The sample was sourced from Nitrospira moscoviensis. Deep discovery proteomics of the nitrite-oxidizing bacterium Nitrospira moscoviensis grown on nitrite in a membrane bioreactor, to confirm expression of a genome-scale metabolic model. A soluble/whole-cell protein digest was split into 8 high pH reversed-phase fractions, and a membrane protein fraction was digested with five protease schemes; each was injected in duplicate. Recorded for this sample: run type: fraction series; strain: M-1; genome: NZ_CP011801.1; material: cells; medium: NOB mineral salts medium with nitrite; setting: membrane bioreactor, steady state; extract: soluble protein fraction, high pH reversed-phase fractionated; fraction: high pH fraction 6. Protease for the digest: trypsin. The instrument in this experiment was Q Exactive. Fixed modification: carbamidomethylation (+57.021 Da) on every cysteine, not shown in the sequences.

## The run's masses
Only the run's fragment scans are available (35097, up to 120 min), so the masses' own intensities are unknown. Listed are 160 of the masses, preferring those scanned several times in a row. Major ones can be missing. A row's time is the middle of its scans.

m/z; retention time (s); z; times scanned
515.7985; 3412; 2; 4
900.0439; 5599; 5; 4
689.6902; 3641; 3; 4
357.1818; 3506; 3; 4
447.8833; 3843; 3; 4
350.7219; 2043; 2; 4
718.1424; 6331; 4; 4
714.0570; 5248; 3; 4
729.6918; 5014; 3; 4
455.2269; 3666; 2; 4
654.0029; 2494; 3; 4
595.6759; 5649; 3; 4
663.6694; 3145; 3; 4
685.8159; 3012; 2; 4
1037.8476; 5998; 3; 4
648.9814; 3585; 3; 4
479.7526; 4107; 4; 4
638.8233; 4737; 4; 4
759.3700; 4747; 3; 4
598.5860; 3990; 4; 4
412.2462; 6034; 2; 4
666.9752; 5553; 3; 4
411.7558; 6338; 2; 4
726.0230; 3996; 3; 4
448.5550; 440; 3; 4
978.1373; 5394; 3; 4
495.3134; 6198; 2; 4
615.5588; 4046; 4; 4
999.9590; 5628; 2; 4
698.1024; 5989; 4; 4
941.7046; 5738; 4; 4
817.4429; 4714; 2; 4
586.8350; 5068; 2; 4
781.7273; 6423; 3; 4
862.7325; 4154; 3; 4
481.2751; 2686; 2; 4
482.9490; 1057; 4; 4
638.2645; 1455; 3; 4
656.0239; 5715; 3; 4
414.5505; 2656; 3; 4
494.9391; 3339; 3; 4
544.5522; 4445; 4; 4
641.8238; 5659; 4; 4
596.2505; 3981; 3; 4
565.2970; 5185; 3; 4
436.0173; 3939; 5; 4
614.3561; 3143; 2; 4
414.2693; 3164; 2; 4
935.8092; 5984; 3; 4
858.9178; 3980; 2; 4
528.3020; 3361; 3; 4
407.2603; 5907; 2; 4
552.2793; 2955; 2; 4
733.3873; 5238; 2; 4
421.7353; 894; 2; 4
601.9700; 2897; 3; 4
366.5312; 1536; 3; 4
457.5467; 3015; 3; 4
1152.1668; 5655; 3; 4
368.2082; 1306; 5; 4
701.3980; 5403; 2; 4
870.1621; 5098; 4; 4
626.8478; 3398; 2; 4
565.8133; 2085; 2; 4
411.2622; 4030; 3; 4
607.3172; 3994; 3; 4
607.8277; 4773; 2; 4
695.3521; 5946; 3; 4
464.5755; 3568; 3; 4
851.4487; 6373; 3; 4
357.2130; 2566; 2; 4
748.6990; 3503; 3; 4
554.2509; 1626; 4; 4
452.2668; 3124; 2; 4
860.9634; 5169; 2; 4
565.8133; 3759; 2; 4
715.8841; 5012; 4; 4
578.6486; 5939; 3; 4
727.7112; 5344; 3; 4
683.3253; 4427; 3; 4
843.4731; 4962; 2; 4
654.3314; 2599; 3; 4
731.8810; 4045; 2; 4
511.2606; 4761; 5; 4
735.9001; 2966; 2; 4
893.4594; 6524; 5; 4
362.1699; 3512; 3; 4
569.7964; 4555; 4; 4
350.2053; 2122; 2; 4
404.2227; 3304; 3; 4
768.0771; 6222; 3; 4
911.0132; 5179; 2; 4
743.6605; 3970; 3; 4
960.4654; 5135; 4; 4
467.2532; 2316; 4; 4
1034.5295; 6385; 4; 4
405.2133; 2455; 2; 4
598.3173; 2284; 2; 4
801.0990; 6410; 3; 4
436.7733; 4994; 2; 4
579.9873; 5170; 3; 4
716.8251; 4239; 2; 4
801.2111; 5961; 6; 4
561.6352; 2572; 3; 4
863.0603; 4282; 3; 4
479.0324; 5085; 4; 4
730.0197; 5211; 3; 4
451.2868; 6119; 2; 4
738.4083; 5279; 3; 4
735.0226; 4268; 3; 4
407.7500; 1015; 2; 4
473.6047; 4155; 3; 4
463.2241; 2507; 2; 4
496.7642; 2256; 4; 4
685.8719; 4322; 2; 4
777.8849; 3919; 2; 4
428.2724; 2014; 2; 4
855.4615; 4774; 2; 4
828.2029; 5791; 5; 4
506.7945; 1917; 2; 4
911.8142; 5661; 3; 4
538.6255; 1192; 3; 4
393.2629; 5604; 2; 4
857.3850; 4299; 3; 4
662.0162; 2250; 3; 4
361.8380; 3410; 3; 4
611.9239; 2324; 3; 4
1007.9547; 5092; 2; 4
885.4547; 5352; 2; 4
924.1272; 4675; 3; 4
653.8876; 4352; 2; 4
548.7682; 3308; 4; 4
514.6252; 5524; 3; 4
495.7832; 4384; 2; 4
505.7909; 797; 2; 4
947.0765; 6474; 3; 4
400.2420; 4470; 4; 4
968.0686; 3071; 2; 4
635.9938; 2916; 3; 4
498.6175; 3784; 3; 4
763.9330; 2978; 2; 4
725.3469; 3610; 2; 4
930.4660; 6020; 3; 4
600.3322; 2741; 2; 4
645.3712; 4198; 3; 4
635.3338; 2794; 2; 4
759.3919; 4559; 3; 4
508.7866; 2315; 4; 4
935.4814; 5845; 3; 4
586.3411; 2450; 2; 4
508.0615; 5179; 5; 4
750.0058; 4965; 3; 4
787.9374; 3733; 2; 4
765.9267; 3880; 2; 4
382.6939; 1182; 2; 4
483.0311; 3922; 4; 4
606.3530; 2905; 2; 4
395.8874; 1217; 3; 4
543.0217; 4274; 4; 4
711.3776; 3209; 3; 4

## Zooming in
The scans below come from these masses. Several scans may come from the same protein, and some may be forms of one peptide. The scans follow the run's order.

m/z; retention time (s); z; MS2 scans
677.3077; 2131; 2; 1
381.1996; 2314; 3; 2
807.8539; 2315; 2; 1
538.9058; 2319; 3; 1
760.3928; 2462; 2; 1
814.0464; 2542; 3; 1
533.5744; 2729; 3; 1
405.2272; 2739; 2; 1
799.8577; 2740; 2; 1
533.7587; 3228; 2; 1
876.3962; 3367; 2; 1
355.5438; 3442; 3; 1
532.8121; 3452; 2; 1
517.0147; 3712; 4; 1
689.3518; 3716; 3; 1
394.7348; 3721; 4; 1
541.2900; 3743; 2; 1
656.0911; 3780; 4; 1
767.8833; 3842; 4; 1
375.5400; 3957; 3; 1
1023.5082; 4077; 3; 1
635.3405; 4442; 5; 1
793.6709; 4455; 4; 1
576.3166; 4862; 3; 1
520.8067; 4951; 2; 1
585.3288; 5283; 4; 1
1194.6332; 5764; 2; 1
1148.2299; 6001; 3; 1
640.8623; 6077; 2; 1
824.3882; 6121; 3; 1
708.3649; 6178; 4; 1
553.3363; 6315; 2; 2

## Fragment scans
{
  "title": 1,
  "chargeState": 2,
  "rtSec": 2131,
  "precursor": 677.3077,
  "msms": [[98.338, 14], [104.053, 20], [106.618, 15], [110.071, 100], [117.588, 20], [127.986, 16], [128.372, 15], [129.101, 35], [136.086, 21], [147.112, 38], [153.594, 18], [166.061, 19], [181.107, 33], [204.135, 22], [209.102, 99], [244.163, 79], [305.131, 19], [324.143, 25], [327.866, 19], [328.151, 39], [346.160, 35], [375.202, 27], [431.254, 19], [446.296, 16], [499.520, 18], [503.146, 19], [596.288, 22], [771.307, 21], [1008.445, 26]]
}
Peak assignments: 104.053 = Imm-M, 110.071 = Imm-H, 129.101 = y1-H2O, 147.112 = y1, 181.107 = a2, 209.102 = b2, 244.163 = y2, 324.143 = internal HW, 328.151 = b3-H2O, 346.160 = b3, 375.202 = y3, 1008.445 = y8
First choice: AHHWEFGNMPK
Chance of being right: 0.99
From: Putative Cytochrome c (NITMOv2_1146, A0A0K2GAE6)

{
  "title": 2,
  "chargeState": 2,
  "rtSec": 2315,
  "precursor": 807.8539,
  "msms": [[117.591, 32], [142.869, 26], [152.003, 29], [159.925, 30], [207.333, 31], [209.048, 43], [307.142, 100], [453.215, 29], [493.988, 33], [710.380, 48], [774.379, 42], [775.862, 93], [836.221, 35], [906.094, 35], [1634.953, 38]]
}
Peak assignments: 307.142 = y2, 453.215 = b7++, 710.380 = b6-CH4SO, 774.379 = b6, 775.862 = precursor-CH4SO++
First choice: M(ox)REIIDMACTACK
Chance of being right: 0.90
From: Large ribosomal subunit protein bL33 (rpmG, A0A0K2G9K3)

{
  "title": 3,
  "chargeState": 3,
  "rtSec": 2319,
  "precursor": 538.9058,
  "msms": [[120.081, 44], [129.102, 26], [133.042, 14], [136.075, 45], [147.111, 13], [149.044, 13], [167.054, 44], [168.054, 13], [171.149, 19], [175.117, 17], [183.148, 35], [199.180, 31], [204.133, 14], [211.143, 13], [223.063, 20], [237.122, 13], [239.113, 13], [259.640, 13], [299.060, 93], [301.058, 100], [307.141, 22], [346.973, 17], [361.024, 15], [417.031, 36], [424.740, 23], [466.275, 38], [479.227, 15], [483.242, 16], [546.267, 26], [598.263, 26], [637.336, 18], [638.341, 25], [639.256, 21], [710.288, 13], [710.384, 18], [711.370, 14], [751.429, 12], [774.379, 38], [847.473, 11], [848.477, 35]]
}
Peak assignments: 129.102 = y1-H2O, 133.042 = Imm-C(cam), 147.111 = y1, 307.141 = y2, 479.227 = y4, 546.267 = b4, 639.256 = y5, 710.288 = y6, 710.384 = b6-CH4SO, 774.379 = b6
First choice: M(ox)REIIDMACTACK
Chance of being right: 0.90
From: Large ribosomal subunit protein bL33 (rpmG, A0A0K2G9K3)

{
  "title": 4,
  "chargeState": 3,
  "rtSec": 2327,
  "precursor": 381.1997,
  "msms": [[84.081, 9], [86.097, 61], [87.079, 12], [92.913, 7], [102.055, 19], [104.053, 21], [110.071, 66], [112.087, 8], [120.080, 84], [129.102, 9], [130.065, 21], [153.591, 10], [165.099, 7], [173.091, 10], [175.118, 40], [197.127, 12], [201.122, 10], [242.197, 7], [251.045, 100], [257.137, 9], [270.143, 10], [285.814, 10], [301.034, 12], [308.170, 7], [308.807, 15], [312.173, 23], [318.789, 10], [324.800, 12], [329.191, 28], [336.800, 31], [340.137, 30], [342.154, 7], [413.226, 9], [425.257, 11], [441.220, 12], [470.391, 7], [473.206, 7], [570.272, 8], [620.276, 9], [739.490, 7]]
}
Peak assignments: 86.097 = Imm-L/I, 102.055 = Imm-E, 110.071 = Imm-H, 112.087 = Imm-R-NH3, 120.080 = Imm-F, 175.118 = y1, 257.137 = a2, 312.173 = y2, 342.154 = b3, 413.226 = a4, 425.257 = y3, 441.220 = b4, 570.272 = b5
First choice: HFGVEFIHR
Chance of being right: 0.99
From: Response regulatory domain-containing protein (NITMOv2_0528, A0A0K2G7Y6)

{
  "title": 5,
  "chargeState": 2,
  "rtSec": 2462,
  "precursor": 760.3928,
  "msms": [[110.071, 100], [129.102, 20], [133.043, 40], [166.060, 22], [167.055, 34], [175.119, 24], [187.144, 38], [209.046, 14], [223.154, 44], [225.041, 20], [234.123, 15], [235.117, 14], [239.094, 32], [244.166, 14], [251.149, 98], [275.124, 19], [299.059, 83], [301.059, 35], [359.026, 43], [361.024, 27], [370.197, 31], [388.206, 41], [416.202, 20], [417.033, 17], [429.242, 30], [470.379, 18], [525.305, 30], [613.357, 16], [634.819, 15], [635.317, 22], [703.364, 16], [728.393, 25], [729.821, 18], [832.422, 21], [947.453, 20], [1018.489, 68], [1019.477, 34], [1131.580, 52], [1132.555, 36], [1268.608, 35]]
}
Peak assignments: 110.071 = Imm-H, 175.119 = y1, 223.154 = a2, 251.149 = b2, 275.124 = internal HH, 370.197 = b3-H2O, 388.206 = b3, 634.819 = y11++, 635.317 = y11++ M+1, 832.422 = y7, 947.453 = y8, 1018.489 = y9, 1131.580 = y10
First choice: LHHLADETAAVWR isolated at M+1
Chance of being right: 0.99
From: Uncharacterized protein (NITMOv2_1432, A0A0K2GAE9)

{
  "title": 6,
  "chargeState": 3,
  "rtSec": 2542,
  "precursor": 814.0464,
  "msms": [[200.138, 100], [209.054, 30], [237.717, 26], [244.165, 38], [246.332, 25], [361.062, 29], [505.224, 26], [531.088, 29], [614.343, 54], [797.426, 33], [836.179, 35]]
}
Peak assignments: 200.138 = a2, 244.165 = y2, 614.343 = y6
First choice: NLTDMQMHMHHALEHPTATPK
Chance of being right: 0.60
Alternatives: none of these 0.40
From: histidine kinase (NITMOv2_1523, A0A0K2GAI2), if the peptide is right

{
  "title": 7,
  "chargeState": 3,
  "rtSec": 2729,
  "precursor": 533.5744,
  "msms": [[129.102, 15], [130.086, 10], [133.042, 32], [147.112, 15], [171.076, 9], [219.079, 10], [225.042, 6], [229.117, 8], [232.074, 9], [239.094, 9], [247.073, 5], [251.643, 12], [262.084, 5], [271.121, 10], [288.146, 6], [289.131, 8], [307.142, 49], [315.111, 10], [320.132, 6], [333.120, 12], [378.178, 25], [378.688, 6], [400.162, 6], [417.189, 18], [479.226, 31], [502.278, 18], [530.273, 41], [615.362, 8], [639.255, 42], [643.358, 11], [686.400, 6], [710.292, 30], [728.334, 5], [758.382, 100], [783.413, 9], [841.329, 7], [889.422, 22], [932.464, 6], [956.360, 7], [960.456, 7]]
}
Against scan 3, this peptide measures about 15.99 Da lighter. Shared peaks include that scan's y1, y2, y4, y5 and y6. Shifted by that mass: scan 3's b4 to 530.273, b6 to 758.382.
Peak assignments: 129.102 = y1-H2O, 130.086 = y1-NH3, 133.042 = Imm-C(cam), 147.112 = y1, 219.079 = internal DM-CO, 229.117 = internal ID, 232.074 = internal AC, 247.073 = internal DM, 262.084 = internal CT, 271.121 = b2-NH3, 288.146 = b2, 289.131 = y2-H2O, 307.142 = y2, 315.111 = internal ACT-H2O, 320.132 = y5++, 333.120 = internal ACT, 378.178 = y3, 400.162 = b3-NH3, 417.189 = b3, 479.226 = y4, 502.278 = a4, 530.273 = b4, 615.362 = a5, 639.255 = y5, 643.358 = b5, 710.292 = y6, 758.382 = b6, 841.329 = y7, 889.422 = b7, 932.464 = a8, 956.360 = y8, 960.456 = b8
First choice: MREIIDMACTACK
Chance of being right: 0.99
From: Large ribosomal subunit protein bL33 (rpmG, A0A0K2G9K3)

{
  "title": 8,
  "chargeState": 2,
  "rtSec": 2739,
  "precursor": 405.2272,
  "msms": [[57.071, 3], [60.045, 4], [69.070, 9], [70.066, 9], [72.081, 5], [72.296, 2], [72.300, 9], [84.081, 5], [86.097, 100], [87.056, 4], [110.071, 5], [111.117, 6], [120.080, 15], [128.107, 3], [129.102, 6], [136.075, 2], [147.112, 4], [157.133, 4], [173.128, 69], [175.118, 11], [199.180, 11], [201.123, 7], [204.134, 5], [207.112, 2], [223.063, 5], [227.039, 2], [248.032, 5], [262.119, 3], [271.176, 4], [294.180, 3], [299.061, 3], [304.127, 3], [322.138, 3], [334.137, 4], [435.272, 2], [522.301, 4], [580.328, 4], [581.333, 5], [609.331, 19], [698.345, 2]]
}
Peak assignments: 60.045 = a1, 86.097 = Imm-L/I, 120.080 = Imm-F, 173.128 = a2, 175.118 = y1, 201.123 = b2, 271.176 = y2-NH3, 304.127 = internal SSF-H2O, 322.138 = internal SSF, 435.272 = y3, 522.301 = y4, 609.331 = y5
First choice: SLSSFLR
Chance of being right: 0.95
From: Putative Carboxylesterase (NITMOv2_4850, A0A0K2GJT7)

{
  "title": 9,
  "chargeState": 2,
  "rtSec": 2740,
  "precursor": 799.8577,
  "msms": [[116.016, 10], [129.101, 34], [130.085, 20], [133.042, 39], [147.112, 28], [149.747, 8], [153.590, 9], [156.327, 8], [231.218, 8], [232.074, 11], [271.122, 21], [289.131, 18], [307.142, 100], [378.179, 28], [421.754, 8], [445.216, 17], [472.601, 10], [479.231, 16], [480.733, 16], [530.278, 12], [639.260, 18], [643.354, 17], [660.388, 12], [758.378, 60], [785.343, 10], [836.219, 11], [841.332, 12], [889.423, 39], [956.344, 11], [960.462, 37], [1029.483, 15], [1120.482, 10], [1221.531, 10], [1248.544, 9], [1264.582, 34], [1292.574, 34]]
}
Same neutral mass as scan 7, in a different charge state and at about the same time. Recurring here: scan 7's b7, b8, y1, y2, y3, y4, y5 and y7.
Peak assignments: 129.101 = y1-H2O, 130.085 = y1-NH3, 133.042 = Imm-C(cam), 147.112 = y1, 232.074 = internal AC, 271.122 = b2-NH3, 289.131 = y2-H2O, 307.142 = y2, 378.179 = y3, 445.216 = b7++, 479.231 = y4, 480.733 = b8++, 530.278 = b4, 639.260 = y5, 643.354 = b5, 758.378 = b6, 841.332 = y7, 889.423 = b7, 960.462 = b8, 1120.482 = b9, 1221.531 = b10, 1264.582 = a11, 1292.574 = b11
First choice: MREIIDMACTACK
Chance of being right: 0.99
From: Large ribosomal subunit protein bL33 (rpmG, A0A0K2G9K3)

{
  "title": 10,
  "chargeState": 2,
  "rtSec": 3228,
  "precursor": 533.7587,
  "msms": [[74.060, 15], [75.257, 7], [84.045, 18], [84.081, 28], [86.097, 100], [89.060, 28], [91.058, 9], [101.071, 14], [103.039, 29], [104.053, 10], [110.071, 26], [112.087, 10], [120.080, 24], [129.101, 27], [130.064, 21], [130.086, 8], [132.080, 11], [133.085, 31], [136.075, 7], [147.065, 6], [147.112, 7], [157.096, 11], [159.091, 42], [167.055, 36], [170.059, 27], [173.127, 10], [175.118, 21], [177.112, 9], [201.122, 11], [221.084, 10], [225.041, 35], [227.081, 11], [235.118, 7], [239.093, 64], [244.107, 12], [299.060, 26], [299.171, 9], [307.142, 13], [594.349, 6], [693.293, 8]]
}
Peak assignments: 84.045 = Imm-Q-NH3, 84.081 = Imm-K-NH3, 86.097 = Imm-L/I, 101.071 = Imm-Q, 120.080 = Imm-F, 129.101 = y1-H2O, 130.086 = y1-NH3, 147.112 = y1, 159.091 = Imm-W, 244.107 = b2, 299.171 = internal GIQ, 307.142 = y2, 693.293 = y5-NH3
First choice: WGIQFQCK
Chance of being right: 0.90
From: Lipoprotein (NITMOv2_0150, A0A0K2G6N3)

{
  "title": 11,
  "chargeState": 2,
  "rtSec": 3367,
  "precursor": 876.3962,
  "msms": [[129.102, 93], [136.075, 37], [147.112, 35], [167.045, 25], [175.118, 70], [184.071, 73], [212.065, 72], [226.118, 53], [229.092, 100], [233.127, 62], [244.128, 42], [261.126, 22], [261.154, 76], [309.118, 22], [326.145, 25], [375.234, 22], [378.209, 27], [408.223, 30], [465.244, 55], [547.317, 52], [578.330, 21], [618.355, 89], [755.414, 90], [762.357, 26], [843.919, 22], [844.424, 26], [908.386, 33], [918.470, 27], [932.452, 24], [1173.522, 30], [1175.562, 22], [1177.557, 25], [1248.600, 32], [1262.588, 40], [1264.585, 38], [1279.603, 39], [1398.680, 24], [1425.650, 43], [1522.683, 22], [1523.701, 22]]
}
Peak assignments: no assignments
First choice: no reliable match

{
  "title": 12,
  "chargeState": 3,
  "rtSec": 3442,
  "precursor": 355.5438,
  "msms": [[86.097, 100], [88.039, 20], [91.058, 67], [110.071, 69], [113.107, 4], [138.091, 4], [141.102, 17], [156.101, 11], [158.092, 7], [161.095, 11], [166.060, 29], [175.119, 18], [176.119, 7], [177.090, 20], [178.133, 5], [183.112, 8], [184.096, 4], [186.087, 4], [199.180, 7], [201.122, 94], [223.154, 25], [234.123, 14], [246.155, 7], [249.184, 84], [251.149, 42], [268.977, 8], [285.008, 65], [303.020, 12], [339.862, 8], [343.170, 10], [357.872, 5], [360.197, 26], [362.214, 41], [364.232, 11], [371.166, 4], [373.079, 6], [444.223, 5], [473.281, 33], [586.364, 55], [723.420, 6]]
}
Peak assignments: 86.097 = Imm-L/I, 88.039 = a1, 110.071 = Imm-H, 158.092 = y1-NH3, 175.119 = y1, 186.087 = internal NA, 201.122 = a2, 223.154 = internal IH-CO, 246.155 = y2, 251.149 = internal IH, 343.170 = y3-NH3, 360.197 = y3, 362.214 = y6++, 364.232 = internal LIH, 473.281 = y4, 586.364 = y5, 723.420 = y6
First choice: DLIHLINAR
Chance of being right: 0.99
From: Uncharacterized protein (NITMOv2_1432, A0A0K2GAE9)

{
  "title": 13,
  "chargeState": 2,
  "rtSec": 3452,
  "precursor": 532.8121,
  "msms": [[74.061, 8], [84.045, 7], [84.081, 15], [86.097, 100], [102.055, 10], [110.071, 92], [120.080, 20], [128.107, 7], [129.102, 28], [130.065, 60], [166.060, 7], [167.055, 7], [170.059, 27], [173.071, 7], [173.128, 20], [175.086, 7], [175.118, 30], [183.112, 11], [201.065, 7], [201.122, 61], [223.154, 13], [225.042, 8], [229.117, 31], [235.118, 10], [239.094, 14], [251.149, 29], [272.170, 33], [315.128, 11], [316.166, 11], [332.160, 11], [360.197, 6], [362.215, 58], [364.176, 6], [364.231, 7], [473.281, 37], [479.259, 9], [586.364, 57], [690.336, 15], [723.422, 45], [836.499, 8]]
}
Same neutral mass as scan 12, at another charge and at about the same time. Recurring here: scan 12's y1, y3, y4, y5, y6 and y6++.
Peak assignments: 86.097 = Imm-L/I, 110.071 = Imm-H, 175.118 = y1, 201.122 = a2, 223.154 = internal IH-CO, 229.117 = b2, 251.149 = internal IH, 360.197 = y3, 362.215 = y6++, 364.231 = internal LIH, 473.281 = y4, 479.259 = b4, 586.364 = y5, 723.422 = y6, 836.499 = y7
First choice: DLIHLINAR
Chance of being right: 0.99
From: Uncharacterized protein (NITMOv2_1432, A0A0K2GAE9)

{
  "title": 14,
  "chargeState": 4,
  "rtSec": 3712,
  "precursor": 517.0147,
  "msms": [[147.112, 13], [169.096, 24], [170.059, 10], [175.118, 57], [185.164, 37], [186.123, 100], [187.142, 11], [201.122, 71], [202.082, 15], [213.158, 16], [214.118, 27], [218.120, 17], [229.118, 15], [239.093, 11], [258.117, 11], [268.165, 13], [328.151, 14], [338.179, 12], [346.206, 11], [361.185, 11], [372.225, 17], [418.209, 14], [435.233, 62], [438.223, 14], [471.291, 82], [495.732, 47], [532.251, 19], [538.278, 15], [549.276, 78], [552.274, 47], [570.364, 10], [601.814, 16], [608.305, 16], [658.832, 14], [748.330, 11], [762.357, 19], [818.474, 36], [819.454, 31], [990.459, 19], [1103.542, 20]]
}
Peak assignments: 175.118 = y1, 185.164 = internal LV-CO, 186.123 = internal VN-CO, 201.122 = a2, 202.082 = internal NS, 213.158 = internal LV, 214.118 = internal VN, 218.120 = y3++, 229.118 = b2, 338.179 = y2, 418.209 = y3-NH3, 435.233 = y3, 495.732 = b9++, 532.251 = y4-NH3, 549.276 = y4, 552.274 = b10++, 601.814 = b11++, 658.832 = b12++, 748.330 = b7, 990.459 = b9, 1103.542 = b10
First choice: DLSASHHIELVNSLNPYR
Chance of being right: 0.99
From: Threonine synthase (thrC, A0A0K2GIS5)

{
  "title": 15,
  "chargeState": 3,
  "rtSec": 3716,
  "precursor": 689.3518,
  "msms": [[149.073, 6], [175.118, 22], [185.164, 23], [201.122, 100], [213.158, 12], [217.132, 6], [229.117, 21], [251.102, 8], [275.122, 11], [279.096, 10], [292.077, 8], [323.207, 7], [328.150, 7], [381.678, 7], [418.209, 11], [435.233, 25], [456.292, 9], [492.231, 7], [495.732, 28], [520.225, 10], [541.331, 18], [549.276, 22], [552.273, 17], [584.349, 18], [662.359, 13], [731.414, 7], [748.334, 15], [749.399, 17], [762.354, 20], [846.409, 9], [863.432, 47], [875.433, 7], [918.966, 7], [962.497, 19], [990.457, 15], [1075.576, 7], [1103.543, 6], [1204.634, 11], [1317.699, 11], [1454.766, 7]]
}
Peak assignments: 175.118 = y1, 185.164 = internal LV-CO, 201.122 = a2, 213.158 = internal LV, 229.117 = b2, 275.122 = internal HH, 418.209 = y3-NH3, 435.233 = y3, 495.732 = b9++, 549.276 = y4, 552.273 = b10++, 662.359 = y5, 748.334 = b7, 846.409 = y7-NH3, 863.432 = y7, 918.966 = y16++, 962.497 = y8, 990.457 = b9, 1075.576 = y9, 1103.543 = b10, 1204.634 = y10, 1317.699 = y11, 1454.766 = y12
First choice: DLSASHHIELVNSLNPYR isolated at M+1
Chance of being right: 0.99
From: Threonine synthase (thrC, A0A0K2GIS5)

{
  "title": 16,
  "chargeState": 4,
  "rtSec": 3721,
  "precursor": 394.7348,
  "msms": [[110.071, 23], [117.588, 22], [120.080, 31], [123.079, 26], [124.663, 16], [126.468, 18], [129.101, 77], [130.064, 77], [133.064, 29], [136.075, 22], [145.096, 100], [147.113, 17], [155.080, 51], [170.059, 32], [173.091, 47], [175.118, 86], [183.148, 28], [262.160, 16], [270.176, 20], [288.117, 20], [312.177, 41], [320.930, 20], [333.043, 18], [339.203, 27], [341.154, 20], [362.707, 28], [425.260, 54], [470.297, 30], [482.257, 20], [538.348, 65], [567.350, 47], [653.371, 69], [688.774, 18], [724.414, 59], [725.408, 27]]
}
Peak assignments: 110.071 = Imm-H, 175.118 = y1, 288.117 = internal TAD, 312.177 = y2, 362.707 = y6++, 425.260 = y3, 470.297 = b4, 538.348 = y4, 567.350 = b5, 653.371 = y5, 724.414 = y6
First choice: LKIDPIATADLLHR
Chance of being right: 0.99
From: Uncharacterized protein (NITMOv2_1432, A0A0K2GAE9)

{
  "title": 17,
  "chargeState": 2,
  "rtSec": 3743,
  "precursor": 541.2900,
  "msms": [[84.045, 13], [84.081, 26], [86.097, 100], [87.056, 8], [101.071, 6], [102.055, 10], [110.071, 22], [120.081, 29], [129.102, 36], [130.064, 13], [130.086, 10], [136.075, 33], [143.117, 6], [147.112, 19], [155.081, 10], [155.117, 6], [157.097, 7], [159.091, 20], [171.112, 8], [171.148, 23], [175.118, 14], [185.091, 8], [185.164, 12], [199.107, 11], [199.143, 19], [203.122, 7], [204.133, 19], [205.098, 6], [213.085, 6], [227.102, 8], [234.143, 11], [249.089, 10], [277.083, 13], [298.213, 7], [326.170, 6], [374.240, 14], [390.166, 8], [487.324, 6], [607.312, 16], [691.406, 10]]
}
Peak assignments: 84.045 = Imm-E-H2O, 84.081 = Imm-K-NH3, 86.097 = Imm-L/I, 102.055 = Imm-E, 120.081 = Imm-F, 129.102 = y1-H2O, 130.086 = y1-NH3, 147.112 = y1, 204.133 = y2, 213.085 = b2-CH4SO, 249.089 = a2, 277.083 = b2, 326.170 = b3-CH4SO, 374.240 = y4, 390.166 = b3, 487.324 = y5, 691.406 = y7
First choice: M(ox)ELGFIGLGK isolated at M+1
Chance of being right: 0.99
From: 6-phosphogluconate dehydrogenase (Decarboxylating) (gnd, A0A0K2GAZ1)

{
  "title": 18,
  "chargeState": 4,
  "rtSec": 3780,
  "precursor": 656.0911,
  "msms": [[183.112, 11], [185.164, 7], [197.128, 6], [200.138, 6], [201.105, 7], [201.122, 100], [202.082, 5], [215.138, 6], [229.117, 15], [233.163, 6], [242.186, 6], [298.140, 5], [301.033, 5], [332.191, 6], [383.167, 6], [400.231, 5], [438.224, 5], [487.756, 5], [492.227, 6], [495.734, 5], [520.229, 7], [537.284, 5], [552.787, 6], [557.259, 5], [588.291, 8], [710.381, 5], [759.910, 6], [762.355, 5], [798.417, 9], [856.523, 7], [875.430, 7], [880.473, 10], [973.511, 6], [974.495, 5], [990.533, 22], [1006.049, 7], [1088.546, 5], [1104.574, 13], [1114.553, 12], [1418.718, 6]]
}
Peak assignments: 201.122 = a2, 202.082 = internal NS, 229.117 = b2, 298.140 = b3-H2O, 332.191 = y3, 383.167 = internal SASH, 495.734 = b9++, 552.787 = y9++, 880.473 = y15++, 973.511 = y8-NH3, 990.533 = y8, 1104.574 = y9
First choice: DLSASHHIELVNSLNPYRIEGQK isolated at M+1
Chance of being right: 0.90
From: Threonine synthase (thrC, A0A0K2GIS5)

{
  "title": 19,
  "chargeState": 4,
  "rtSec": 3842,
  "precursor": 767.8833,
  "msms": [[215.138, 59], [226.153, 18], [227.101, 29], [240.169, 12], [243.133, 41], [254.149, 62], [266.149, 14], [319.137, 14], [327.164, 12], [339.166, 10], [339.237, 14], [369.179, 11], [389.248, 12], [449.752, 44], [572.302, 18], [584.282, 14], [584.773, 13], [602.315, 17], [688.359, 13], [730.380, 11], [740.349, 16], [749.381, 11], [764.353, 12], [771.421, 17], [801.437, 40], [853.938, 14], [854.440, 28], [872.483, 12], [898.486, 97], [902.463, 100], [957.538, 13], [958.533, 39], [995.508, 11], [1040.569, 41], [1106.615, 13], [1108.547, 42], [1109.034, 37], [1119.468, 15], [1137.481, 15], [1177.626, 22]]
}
Peak assignments: 215.138 = a2, 227.101 = internal PE, 243.133 = b2, 254.149 = internal PGV, 369.179 = internal DPGV, 389.248 = y3, 688.359 = y6, 740.349 = b7, 801.437 = y7, 853.938 = y16++, 872.483 = y8, 902.463 = y17++, 995.508 = y18++, 1040.569 = y10, 1108.547 = y20++, 1177.626 = y11
First choice: LEEDPGVLPEWPPSHHAHPAAISPDTLR
Chance of being right: 0.90
From: Lipoprotein (NITMOv2_1474, A0A0K2GAC5)

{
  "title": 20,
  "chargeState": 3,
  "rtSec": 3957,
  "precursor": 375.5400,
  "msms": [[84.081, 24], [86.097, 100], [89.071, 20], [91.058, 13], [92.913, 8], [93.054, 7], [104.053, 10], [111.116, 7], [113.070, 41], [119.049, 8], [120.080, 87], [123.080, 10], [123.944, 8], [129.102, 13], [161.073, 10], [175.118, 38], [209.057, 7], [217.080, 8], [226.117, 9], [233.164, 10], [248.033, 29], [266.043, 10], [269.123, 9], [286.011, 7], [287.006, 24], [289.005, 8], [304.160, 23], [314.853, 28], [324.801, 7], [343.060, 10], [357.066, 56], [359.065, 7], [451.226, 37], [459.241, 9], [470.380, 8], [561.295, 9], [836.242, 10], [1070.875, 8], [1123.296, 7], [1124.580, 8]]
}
Peak assignments: 84.081 = Imm-K-NH3, 86.097 = Imm-L/I, 120.080 = Imm-F, 175.118 = y1, 226.117 = y3++, 304.160 = y2, 451.226 = y3, 561.295 = b5
First choice: DKIFGLFER
Chance of being right: 0.99
From: histidine kinase (NITMOv2_1523, A0A0K2GAI2)

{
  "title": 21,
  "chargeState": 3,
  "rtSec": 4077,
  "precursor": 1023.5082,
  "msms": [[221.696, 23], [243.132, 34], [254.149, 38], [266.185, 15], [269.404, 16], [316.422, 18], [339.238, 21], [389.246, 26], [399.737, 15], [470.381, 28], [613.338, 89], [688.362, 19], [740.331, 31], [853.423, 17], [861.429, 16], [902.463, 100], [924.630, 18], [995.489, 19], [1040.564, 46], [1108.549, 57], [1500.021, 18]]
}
The same neutral mass as scan 19, in a different charge state, but 4 min later. Recurring here: scan 19's b2, y3, y6, y10, y17++, y18++ and y20++.
Peak assignments: 243.132 = b2, 254.149 = internal PGV, 389.246 = y3, 688.362 = y6, 740.331 = b7, 853.423 = b8, 902.463 = y17++, 995.489 = y18++, 1040.564 = y10, 1108.549 = y20++
First choice: LEEDPGVLPEWPPSHHAHPAAISPDTLR
Chance of being right: 0.90
From: Lipoprotein (NITMOv2_1474, A0A0K2GAC5)

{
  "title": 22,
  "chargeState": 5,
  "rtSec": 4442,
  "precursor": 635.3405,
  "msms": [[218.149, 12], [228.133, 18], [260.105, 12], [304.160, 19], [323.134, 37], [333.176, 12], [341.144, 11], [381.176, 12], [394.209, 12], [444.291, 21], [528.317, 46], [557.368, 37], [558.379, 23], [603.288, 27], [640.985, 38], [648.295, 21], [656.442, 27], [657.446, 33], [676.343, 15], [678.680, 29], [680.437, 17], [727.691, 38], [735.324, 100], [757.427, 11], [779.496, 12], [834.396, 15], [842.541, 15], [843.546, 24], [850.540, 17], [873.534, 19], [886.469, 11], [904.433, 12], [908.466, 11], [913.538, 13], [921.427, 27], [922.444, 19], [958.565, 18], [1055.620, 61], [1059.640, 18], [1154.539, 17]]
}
Peak assignments: 341.144 = b4-H2O, 557.368 = y5, 757.427 = y15-NH3++, 873.534 = y8, 904.433 = b18-H2O++, 1059.640 = y10
First choice: EGATVVCTLTGHGLKDADTAISVSTKPLTVK isolated at M+3
Chance of being right: 0.60
Alternatives: none of these 0.40
From: Threonine synthase (thrC, A0A0K2GIS5), if the peptide is right

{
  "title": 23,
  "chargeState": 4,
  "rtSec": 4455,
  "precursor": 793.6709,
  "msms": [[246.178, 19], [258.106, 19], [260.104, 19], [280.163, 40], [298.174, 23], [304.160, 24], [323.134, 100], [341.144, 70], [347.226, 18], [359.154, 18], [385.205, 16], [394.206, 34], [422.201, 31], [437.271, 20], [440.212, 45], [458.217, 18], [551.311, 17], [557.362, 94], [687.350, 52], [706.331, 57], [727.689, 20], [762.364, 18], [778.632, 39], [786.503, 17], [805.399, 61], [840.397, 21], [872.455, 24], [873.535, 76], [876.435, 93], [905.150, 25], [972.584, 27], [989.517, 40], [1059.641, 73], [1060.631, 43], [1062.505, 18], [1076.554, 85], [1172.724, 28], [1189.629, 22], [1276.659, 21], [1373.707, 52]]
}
Peak assignments: 246.178 = y2, 258.106 = b3, 341.144 = b4-H2O, 347.226 = y3, 359.154 = b4, 437.271 = y8++, 440.212 = b5-H2O, 458.217 = b5, 557.362 = y5, 786.503 = y7, 873.535 = y8, 1059.641 = y10, 1172.724 = y11
First choice: EGATVVCTLTGHGLKDADTAISVSTKPLTVK isolated at M+2
Chance of being right: 0.90
From: Threonine synthase (thrC, A0A0K2GIS5)

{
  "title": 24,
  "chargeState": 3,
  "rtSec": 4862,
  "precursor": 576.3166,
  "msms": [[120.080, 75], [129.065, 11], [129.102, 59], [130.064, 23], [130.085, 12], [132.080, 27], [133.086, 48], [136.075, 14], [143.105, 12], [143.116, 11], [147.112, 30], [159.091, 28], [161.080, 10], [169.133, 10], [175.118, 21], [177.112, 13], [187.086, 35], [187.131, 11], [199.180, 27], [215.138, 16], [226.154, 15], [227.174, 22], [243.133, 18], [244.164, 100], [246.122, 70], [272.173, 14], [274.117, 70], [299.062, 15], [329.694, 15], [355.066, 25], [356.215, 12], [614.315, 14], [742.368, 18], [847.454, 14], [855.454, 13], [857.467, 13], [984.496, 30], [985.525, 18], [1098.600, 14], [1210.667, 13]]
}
Peak assignments: 129.102 = y1-H2O, 130.085 = y1-NH3, 147.112 = y1, 159.091 = Imm-W, 226.154 = y2-H2O, 244.164 = y2, 246.122 = a2, 274.117 = b2, 356.215 = internal LLE, 857.467 = y8, 985.525 = y10, 1098.600 = y11
First choice: SWLLELGAGALKEDPK
Chance of being right: 0.90
From: 6-phosphogluconate dehydrogenase (Decarboxylating) (gnd, A0A0K2GAZ1)

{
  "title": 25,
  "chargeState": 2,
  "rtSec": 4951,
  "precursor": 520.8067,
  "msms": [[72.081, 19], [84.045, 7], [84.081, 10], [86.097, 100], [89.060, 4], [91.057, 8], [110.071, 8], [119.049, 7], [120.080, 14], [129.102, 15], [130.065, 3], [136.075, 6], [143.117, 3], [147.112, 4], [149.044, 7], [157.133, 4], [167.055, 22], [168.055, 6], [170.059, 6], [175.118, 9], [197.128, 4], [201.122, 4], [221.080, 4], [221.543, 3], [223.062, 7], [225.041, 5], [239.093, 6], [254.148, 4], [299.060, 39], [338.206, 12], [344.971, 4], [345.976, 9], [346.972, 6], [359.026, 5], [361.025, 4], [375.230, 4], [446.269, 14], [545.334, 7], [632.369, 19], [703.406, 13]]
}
Peak assignments: 72.081 = Imm-V, 84.045 = a1, 86.097 = Imm-L/I, 175.118 = y1, 197.128 = a2, 201.122 = internal SL, 338.206 = b3, 375.230 = y3, 446.269 = y4, 545.334 = y5, 632.369 = y6, 703.406 = y7
First choice: (pyro)-QILASVASLR
Chance of being right: 0.99
From: Tryptophan synthase alpha chain (trpA, A0A0K2GCL9)

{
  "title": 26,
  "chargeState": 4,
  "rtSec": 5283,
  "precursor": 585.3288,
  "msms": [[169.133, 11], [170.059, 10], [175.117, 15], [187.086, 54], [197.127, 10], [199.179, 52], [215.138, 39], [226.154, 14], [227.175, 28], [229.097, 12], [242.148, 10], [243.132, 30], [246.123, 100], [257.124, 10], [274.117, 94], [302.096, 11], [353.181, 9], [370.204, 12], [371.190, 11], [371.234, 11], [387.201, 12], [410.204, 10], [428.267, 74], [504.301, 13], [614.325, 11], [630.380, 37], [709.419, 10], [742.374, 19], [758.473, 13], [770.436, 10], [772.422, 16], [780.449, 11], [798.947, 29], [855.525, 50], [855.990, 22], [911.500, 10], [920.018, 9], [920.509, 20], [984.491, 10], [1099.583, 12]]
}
Relative to scan 24, the neutral mass is about 611.36 Da heavier. The peaks in common include scan 24's b2. Moved by the same mass: that scan's y1 to 758.473 (y6 here), y2 to 855.525 (y7 here).
Peak assignments: 199.179 = internal LL-CO, 215.138 = internal LE-CO, 226.154 = internal PK, 227.175 = internal LL, 242.148 = internal QL, 243.132 = internal LE, 246.123 = a2, 257.124 = internal GAGA, 274.117 = b2, 353.181 = internal LEQ-H2O, 371.190 = internal LEQ, 387.201 = b3, 428.267 = y7++, 630.380 = y5, 709.419 = internal PKLEQL, 758.473 = y6, 770.436 = y14++, 798.947 = y15++, 855.525 = y7, 911.500 = b17++, 920.018 = y17++, 1099.583 = y9
First choice: SWLLELGAGALKEDPKLEQLK
Chance of being right: 0.99
From: 6-phosphogluconate dehydrogenase (Decarboxylating) (gnd, A0A0K2GAZ1)

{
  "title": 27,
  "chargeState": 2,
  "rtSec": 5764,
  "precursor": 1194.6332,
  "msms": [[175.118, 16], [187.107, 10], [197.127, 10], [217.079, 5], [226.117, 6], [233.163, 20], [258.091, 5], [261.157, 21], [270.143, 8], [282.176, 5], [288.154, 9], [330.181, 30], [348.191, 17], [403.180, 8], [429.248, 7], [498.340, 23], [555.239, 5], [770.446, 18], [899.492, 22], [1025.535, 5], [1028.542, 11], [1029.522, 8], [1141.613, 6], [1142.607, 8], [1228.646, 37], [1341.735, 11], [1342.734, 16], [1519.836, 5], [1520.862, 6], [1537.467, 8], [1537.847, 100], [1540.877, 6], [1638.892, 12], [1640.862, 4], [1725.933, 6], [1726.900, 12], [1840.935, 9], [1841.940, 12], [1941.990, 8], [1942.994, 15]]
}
Peak assignments: 175.118 = y1, 187.107 = internal SV, 197.127 = internal PV, 217.079 = internal TD, 233.163 = a2, 261.157 = b2, 270.143 = internal SVT-H2O, 288.154 = internal SVT, 330.181 = b3-H2O, 348.191 = b3, 403.180 = internal SVTD, 429.248 = b4-H2O, 498.340 = y4, 770.446 = y7, 899.492 = y8, 1028.542 = y9, 1029.522 = b10-H2O, 1141.613 = y10, 1142.607 = b11-H2O, 1228.646 = y11, 1341.735 = y12, 1342.734 = b13-H2O, 1519.836 = y14-H2O, 1537.847 = y14, 1638.892 = y15, 1725.933 = y16, 1840.935 = y17, 1841.940 = y17 M+1, 1941.990 = y18, 1942.994 = y18 M+1
First choice: FLSVTDSTPVISLEEGNTPLIR
Chance of being right: 0.99
From: Threonine synthase (thrC, A0A0K2GIS5)

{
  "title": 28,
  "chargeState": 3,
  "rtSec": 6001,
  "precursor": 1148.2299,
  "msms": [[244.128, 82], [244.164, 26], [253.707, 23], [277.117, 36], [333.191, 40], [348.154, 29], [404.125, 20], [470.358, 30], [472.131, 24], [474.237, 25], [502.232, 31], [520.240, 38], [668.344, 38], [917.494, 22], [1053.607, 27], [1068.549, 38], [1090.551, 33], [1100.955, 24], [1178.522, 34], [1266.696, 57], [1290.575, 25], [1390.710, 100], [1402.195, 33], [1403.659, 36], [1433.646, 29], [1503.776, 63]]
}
Peak assignments: 244.128 = b3, 277.117 = internal FE, 333.191 = y2, 348.154 = internal AFE, 404.125 = internal CDQ, 502.232 = b5-H2O, 520.240 = b5, 668.344 = y5, 1390.710 = y13, 1403.659 = y26-NH3++, 1503.776 = y14
First choice: TAAFEVCDQLGDAPNLHVLPVGNAGNITAYWK isolated at M+1
Chance of being right: 0.50
Alternatives: TAAFEVCDQLGDAPN(deam)LHVLPVGNAGNITAYWK 0.05; none of these 0.45
From: Threonine synthase (thrC, A0A0K2GIS5), if the peptide is right

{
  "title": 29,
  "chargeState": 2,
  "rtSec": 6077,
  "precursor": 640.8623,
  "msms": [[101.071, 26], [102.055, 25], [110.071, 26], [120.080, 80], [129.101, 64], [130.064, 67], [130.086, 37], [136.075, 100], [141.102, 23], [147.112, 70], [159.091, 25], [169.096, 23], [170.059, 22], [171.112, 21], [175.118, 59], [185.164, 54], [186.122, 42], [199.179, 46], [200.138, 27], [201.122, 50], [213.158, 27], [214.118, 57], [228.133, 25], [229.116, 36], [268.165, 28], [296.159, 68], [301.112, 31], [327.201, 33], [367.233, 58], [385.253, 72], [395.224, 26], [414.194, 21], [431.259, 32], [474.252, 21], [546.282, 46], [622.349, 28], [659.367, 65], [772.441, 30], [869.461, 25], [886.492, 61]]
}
Peak assignments: 101.071 = Imm-Q, 129.101 = y1-H2O, 130.086 = y1-NH3, 147.112 = y1, 268.165 = a3, 296.159 = b3, 301.112 = internal DNA, 327.201 = internal LVN, 367.233 = a4, 395.224 = b4, 414.194 = internal LDNA, 431.259 = y4, 546.282 = y5, 622.349 = b6, 659.367 = y6, 869.461 = y8-NH3, 886.492 = y8
First choice: (pyro)-QALVNLLDNAVK
Chance of being right: 0.99
From: histidine kinase (NITMOv2_1523, A0A0K2GAI2)

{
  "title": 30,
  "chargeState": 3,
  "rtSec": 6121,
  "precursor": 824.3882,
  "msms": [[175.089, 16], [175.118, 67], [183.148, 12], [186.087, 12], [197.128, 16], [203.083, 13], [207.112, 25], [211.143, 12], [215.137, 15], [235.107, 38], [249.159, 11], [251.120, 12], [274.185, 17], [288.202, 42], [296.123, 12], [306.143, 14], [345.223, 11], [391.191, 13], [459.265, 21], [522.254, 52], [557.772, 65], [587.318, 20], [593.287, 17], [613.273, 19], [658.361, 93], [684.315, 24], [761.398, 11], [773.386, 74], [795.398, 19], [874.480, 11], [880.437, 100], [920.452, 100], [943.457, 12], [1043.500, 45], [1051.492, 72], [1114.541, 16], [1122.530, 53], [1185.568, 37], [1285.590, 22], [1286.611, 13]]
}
Peak assignments: 175.089 = internal AM-CO, 175.118 = y1, 186.087 = internal NA, 197.128 = internal PV, 203.083 = internal AM, 207.112 = internal YA-CO, 215.137 = internal TI, 235.107 = internal YA, 274.185 = y2, 306.143 = internal YAA, 345.223 = y3, 459.265 = y4, 587.318 = y5, 613.273 = b6, 658.361 = y6, 684.315 = b7, 773.386 = y7, 880.437 = b9, 920.452 = y8, 1043.500 = b10, 1051.492 = y9, 1114.541 = b11, 1122.530 = y10, 1185.568 = b12, 1285.590 = y11
First choice: APDTIDAPVYAAYAMFDAQNAVR isolated at M+1
Chance of being right: 0.98
From: Uncharacterized protein (NITMOv2_1432, A0A0K2GAE9)

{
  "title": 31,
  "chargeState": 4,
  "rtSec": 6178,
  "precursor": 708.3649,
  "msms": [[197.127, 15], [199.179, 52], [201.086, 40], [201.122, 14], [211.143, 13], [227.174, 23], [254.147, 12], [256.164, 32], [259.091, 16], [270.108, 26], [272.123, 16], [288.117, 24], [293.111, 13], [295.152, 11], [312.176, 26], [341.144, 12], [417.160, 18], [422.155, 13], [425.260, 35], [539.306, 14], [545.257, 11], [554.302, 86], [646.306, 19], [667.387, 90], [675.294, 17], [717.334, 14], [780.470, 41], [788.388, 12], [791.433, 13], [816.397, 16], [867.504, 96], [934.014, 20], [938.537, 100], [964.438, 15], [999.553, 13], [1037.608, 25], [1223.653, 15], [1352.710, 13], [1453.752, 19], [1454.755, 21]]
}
Peak assignments: 199.179 = internal LI-CO, 201.086 = internal AE, 201.122 = internal SL, 227.174 = internal LI, 256.164 = b3, 259.091 = internal EE, 270.108 = internal AES-H2O, 272.123 = internal AAE, 288.117 = internal AES, 293.111 = internal YE, 295.152 = y2-NH3, 312.176 = y2, 417.160 = internal TEDA, 422.155 = internal YEE, 425.260 = y3, 554.302 = y4, 667.387 = y5, 780.470 = y6, 791.433 = y14++, 867.504 = y7, 934.014 = y17++, 938.537 = y8, 1037.608 = y9, 1223.653 = y11, 1352.710 = y12, 1453.752 = y13, 1454.755 = y13 M+1
First choice: LAAESAYEEIATKTEDAVASLIEIHR
Chance of being right: 0.99
From: histidine kinase (NITMOv2_1523, A0A0K2GAI2)

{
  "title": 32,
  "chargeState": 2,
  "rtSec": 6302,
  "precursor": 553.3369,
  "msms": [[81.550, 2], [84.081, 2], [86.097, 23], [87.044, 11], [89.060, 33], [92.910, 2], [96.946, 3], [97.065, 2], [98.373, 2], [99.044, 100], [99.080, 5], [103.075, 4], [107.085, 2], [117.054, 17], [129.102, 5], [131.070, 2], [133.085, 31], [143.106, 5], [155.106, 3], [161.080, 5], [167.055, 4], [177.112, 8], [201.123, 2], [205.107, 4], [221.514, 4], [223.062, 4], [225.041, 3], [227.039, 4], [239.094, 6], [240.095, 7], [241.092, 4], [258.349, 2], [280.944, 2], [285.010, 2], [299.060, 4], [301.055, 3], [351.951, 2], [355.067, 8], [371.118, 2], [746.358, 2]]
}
Peak assignments: 84.081 = Imm-K-NH3, 86.097 = Imm-L/I
First choice: KQTYLLLAR
Chance of being right: 0.50
Alternatives: none of these 0.50
From: Putative Glycosyl transferase, group 1 (NITMOv2_3491, A0A0K2GG01), if the peptide is right

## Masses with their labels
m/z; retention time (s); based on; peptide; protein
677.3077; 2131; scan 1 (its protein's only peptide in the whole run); AHHWEFGNMPK; Putative Cytochrome c (A0A0K2GAE6) (rests on one peptide)
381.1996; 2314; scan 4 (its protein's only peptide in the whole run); HFGVEFIHR; Response regulatory domain-containing protein (A0A0K2G7Y6) (rests on one peptide)
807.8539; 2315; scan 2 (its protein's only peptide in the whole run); M(ox)REIIDMACTACK; rpmG (rests on one peptide)
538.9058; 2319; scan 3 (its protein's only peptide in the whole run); M(ox)REIIDMACTACK; rpmG (rests on one peptide)
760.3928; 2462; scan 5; LHHLADETAAVWR isolated at M+1; Uncharacterized protein (A0A0K2GAE9)
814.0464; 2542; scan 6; NLTDMQMHMHHALEHPTATPK (uncertain); histidine kinase (A0A0K2GAI2), if the peptide is right
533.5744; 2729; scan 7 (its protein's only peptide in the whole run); MREIIDMACTACK; rpmG (rests on one peptide)
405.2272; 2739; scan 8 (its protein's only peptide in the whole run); SLSSFLR; Putative Carboxylesterase (A0A0K2GJT7) (rests on one peptide)
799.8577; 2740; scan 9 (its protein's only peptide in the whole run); MREIIDMACTACK; rpmG (rests on one peptide)
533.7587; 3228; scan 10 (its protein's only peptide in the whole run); WGIQFQCK; Lipoprotein (A0A0K2G6N3) (rests on one peptide)
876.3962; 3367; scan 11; not assigned; -
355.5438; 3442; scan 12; DLIHLINAR; Uncharacterized protein (A0A0K2GAE9)
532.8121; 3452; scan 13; DLIHLINAR; Uncharacterized protein (A0A0K2GAE9)
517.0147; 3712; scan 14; DLSASHHIELVNSLNPYR; thrC
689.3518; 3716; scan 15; DLSASHHIELVNSLNPYR isolated at M+1; thrC
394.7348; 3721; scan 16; LKIDPIATADLLHR; Uncharacterized protein (A0A0K2GAE9)
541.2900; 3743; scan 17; M(ox)ELGFIGLGK isolated at M+1; gnd
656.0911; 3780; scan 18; DLSASHHIELVNSLNPYRIEGQK isolated at M+1; thrC
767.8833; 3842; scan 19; LEEDPGVLPEWPPSHHAHPAAISPDTLR; Lipoprotein (A0A0K2GAC5)
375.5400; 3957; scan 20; DKIFGLFER; histidine kinase (A0A0K2GAI2)
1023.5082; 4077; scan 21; LEEDPGVLPEWPPSHHAHPAAISPDTLR; Lipoprotein (A0A0K2GAC5)
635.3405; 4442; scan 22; EGATVVCTLTGHGLKDADTAISVSTKPLTVK isolated at M+3 (uncertain); thrC, if the peptide is right
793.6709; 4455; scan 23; EGATVVCTLTGHGLKDADTAISVSTKPLTVK isolated at M+2; thrC
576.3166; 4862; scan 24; SWLLELGAGALKEDPK; gnd
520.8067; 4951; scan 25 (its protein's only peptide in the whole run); (pyro)-QILASVASLR; trpA (rests on one peptide)
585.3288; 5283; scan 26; SWLLELGAGALKEDPKLEQLK; gnd
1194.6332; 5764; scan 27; FLSVTDSTPVISLEEGNTPLIR; thrC
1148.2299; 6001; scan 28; TAAFEVCDQLGDAPNLHVLPVGNAGNITAYWK isolated at M+1 (uncertain); thrC, if the peptide is right
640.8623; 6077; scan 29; (pyro)-QALVNLLDNAVK; histidine kinase (A0A0K2GAI2)
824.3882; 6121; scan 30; APDTIDAPVYAAYAMFDAQNAVR isolated at M+1; Uncharacterized protein (A0A0K2GAE9)
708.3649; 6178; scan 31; LAAESAYEEIATKTEDAVASLIEIHR; histidine kinase (A0A0K2GAI2)
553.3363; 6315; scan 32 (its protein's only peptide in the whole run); KQTYLLLAR (uncertain); Putative Glycosyl transferase, group 1 (A0A0K2GG01), if the peptide is right (rests on one peptide)

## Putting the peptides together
- Scans 5, 12, 13, 16 and 30: 4 peptides of Uncharacterized protein (NITMOv2_1432, A0A0K2GAE9). These scans cover residues 13-21, 105-118 and 216-251 of its 337 residues.
- Scans 14, 15, 18, 23 and 27: 4 peptides of Threonine synthase (thrC, A0A0K2GIS5). These scans cover residues 14-35, 145-167 and 310-340 of its 352 residues. Scans 22 and 28 may belong here too.
- Scans 17, 24 and 26: 3 peptides of 6-phosphogluconate dehydrogenase (Decarboxylating) (gnd, A0A0K2GAZ1). These scans cover residues 1-10 and 216-236 of its 297 residues.
- Scans 20, 29 and 31: 3 peptides of histidine kinase (NITMOv2_1523, A0A0K2GAI2). These scans cover residues 164-189, 408-419 and 457-465 of its 512 residues. Scan 6 may belong here too.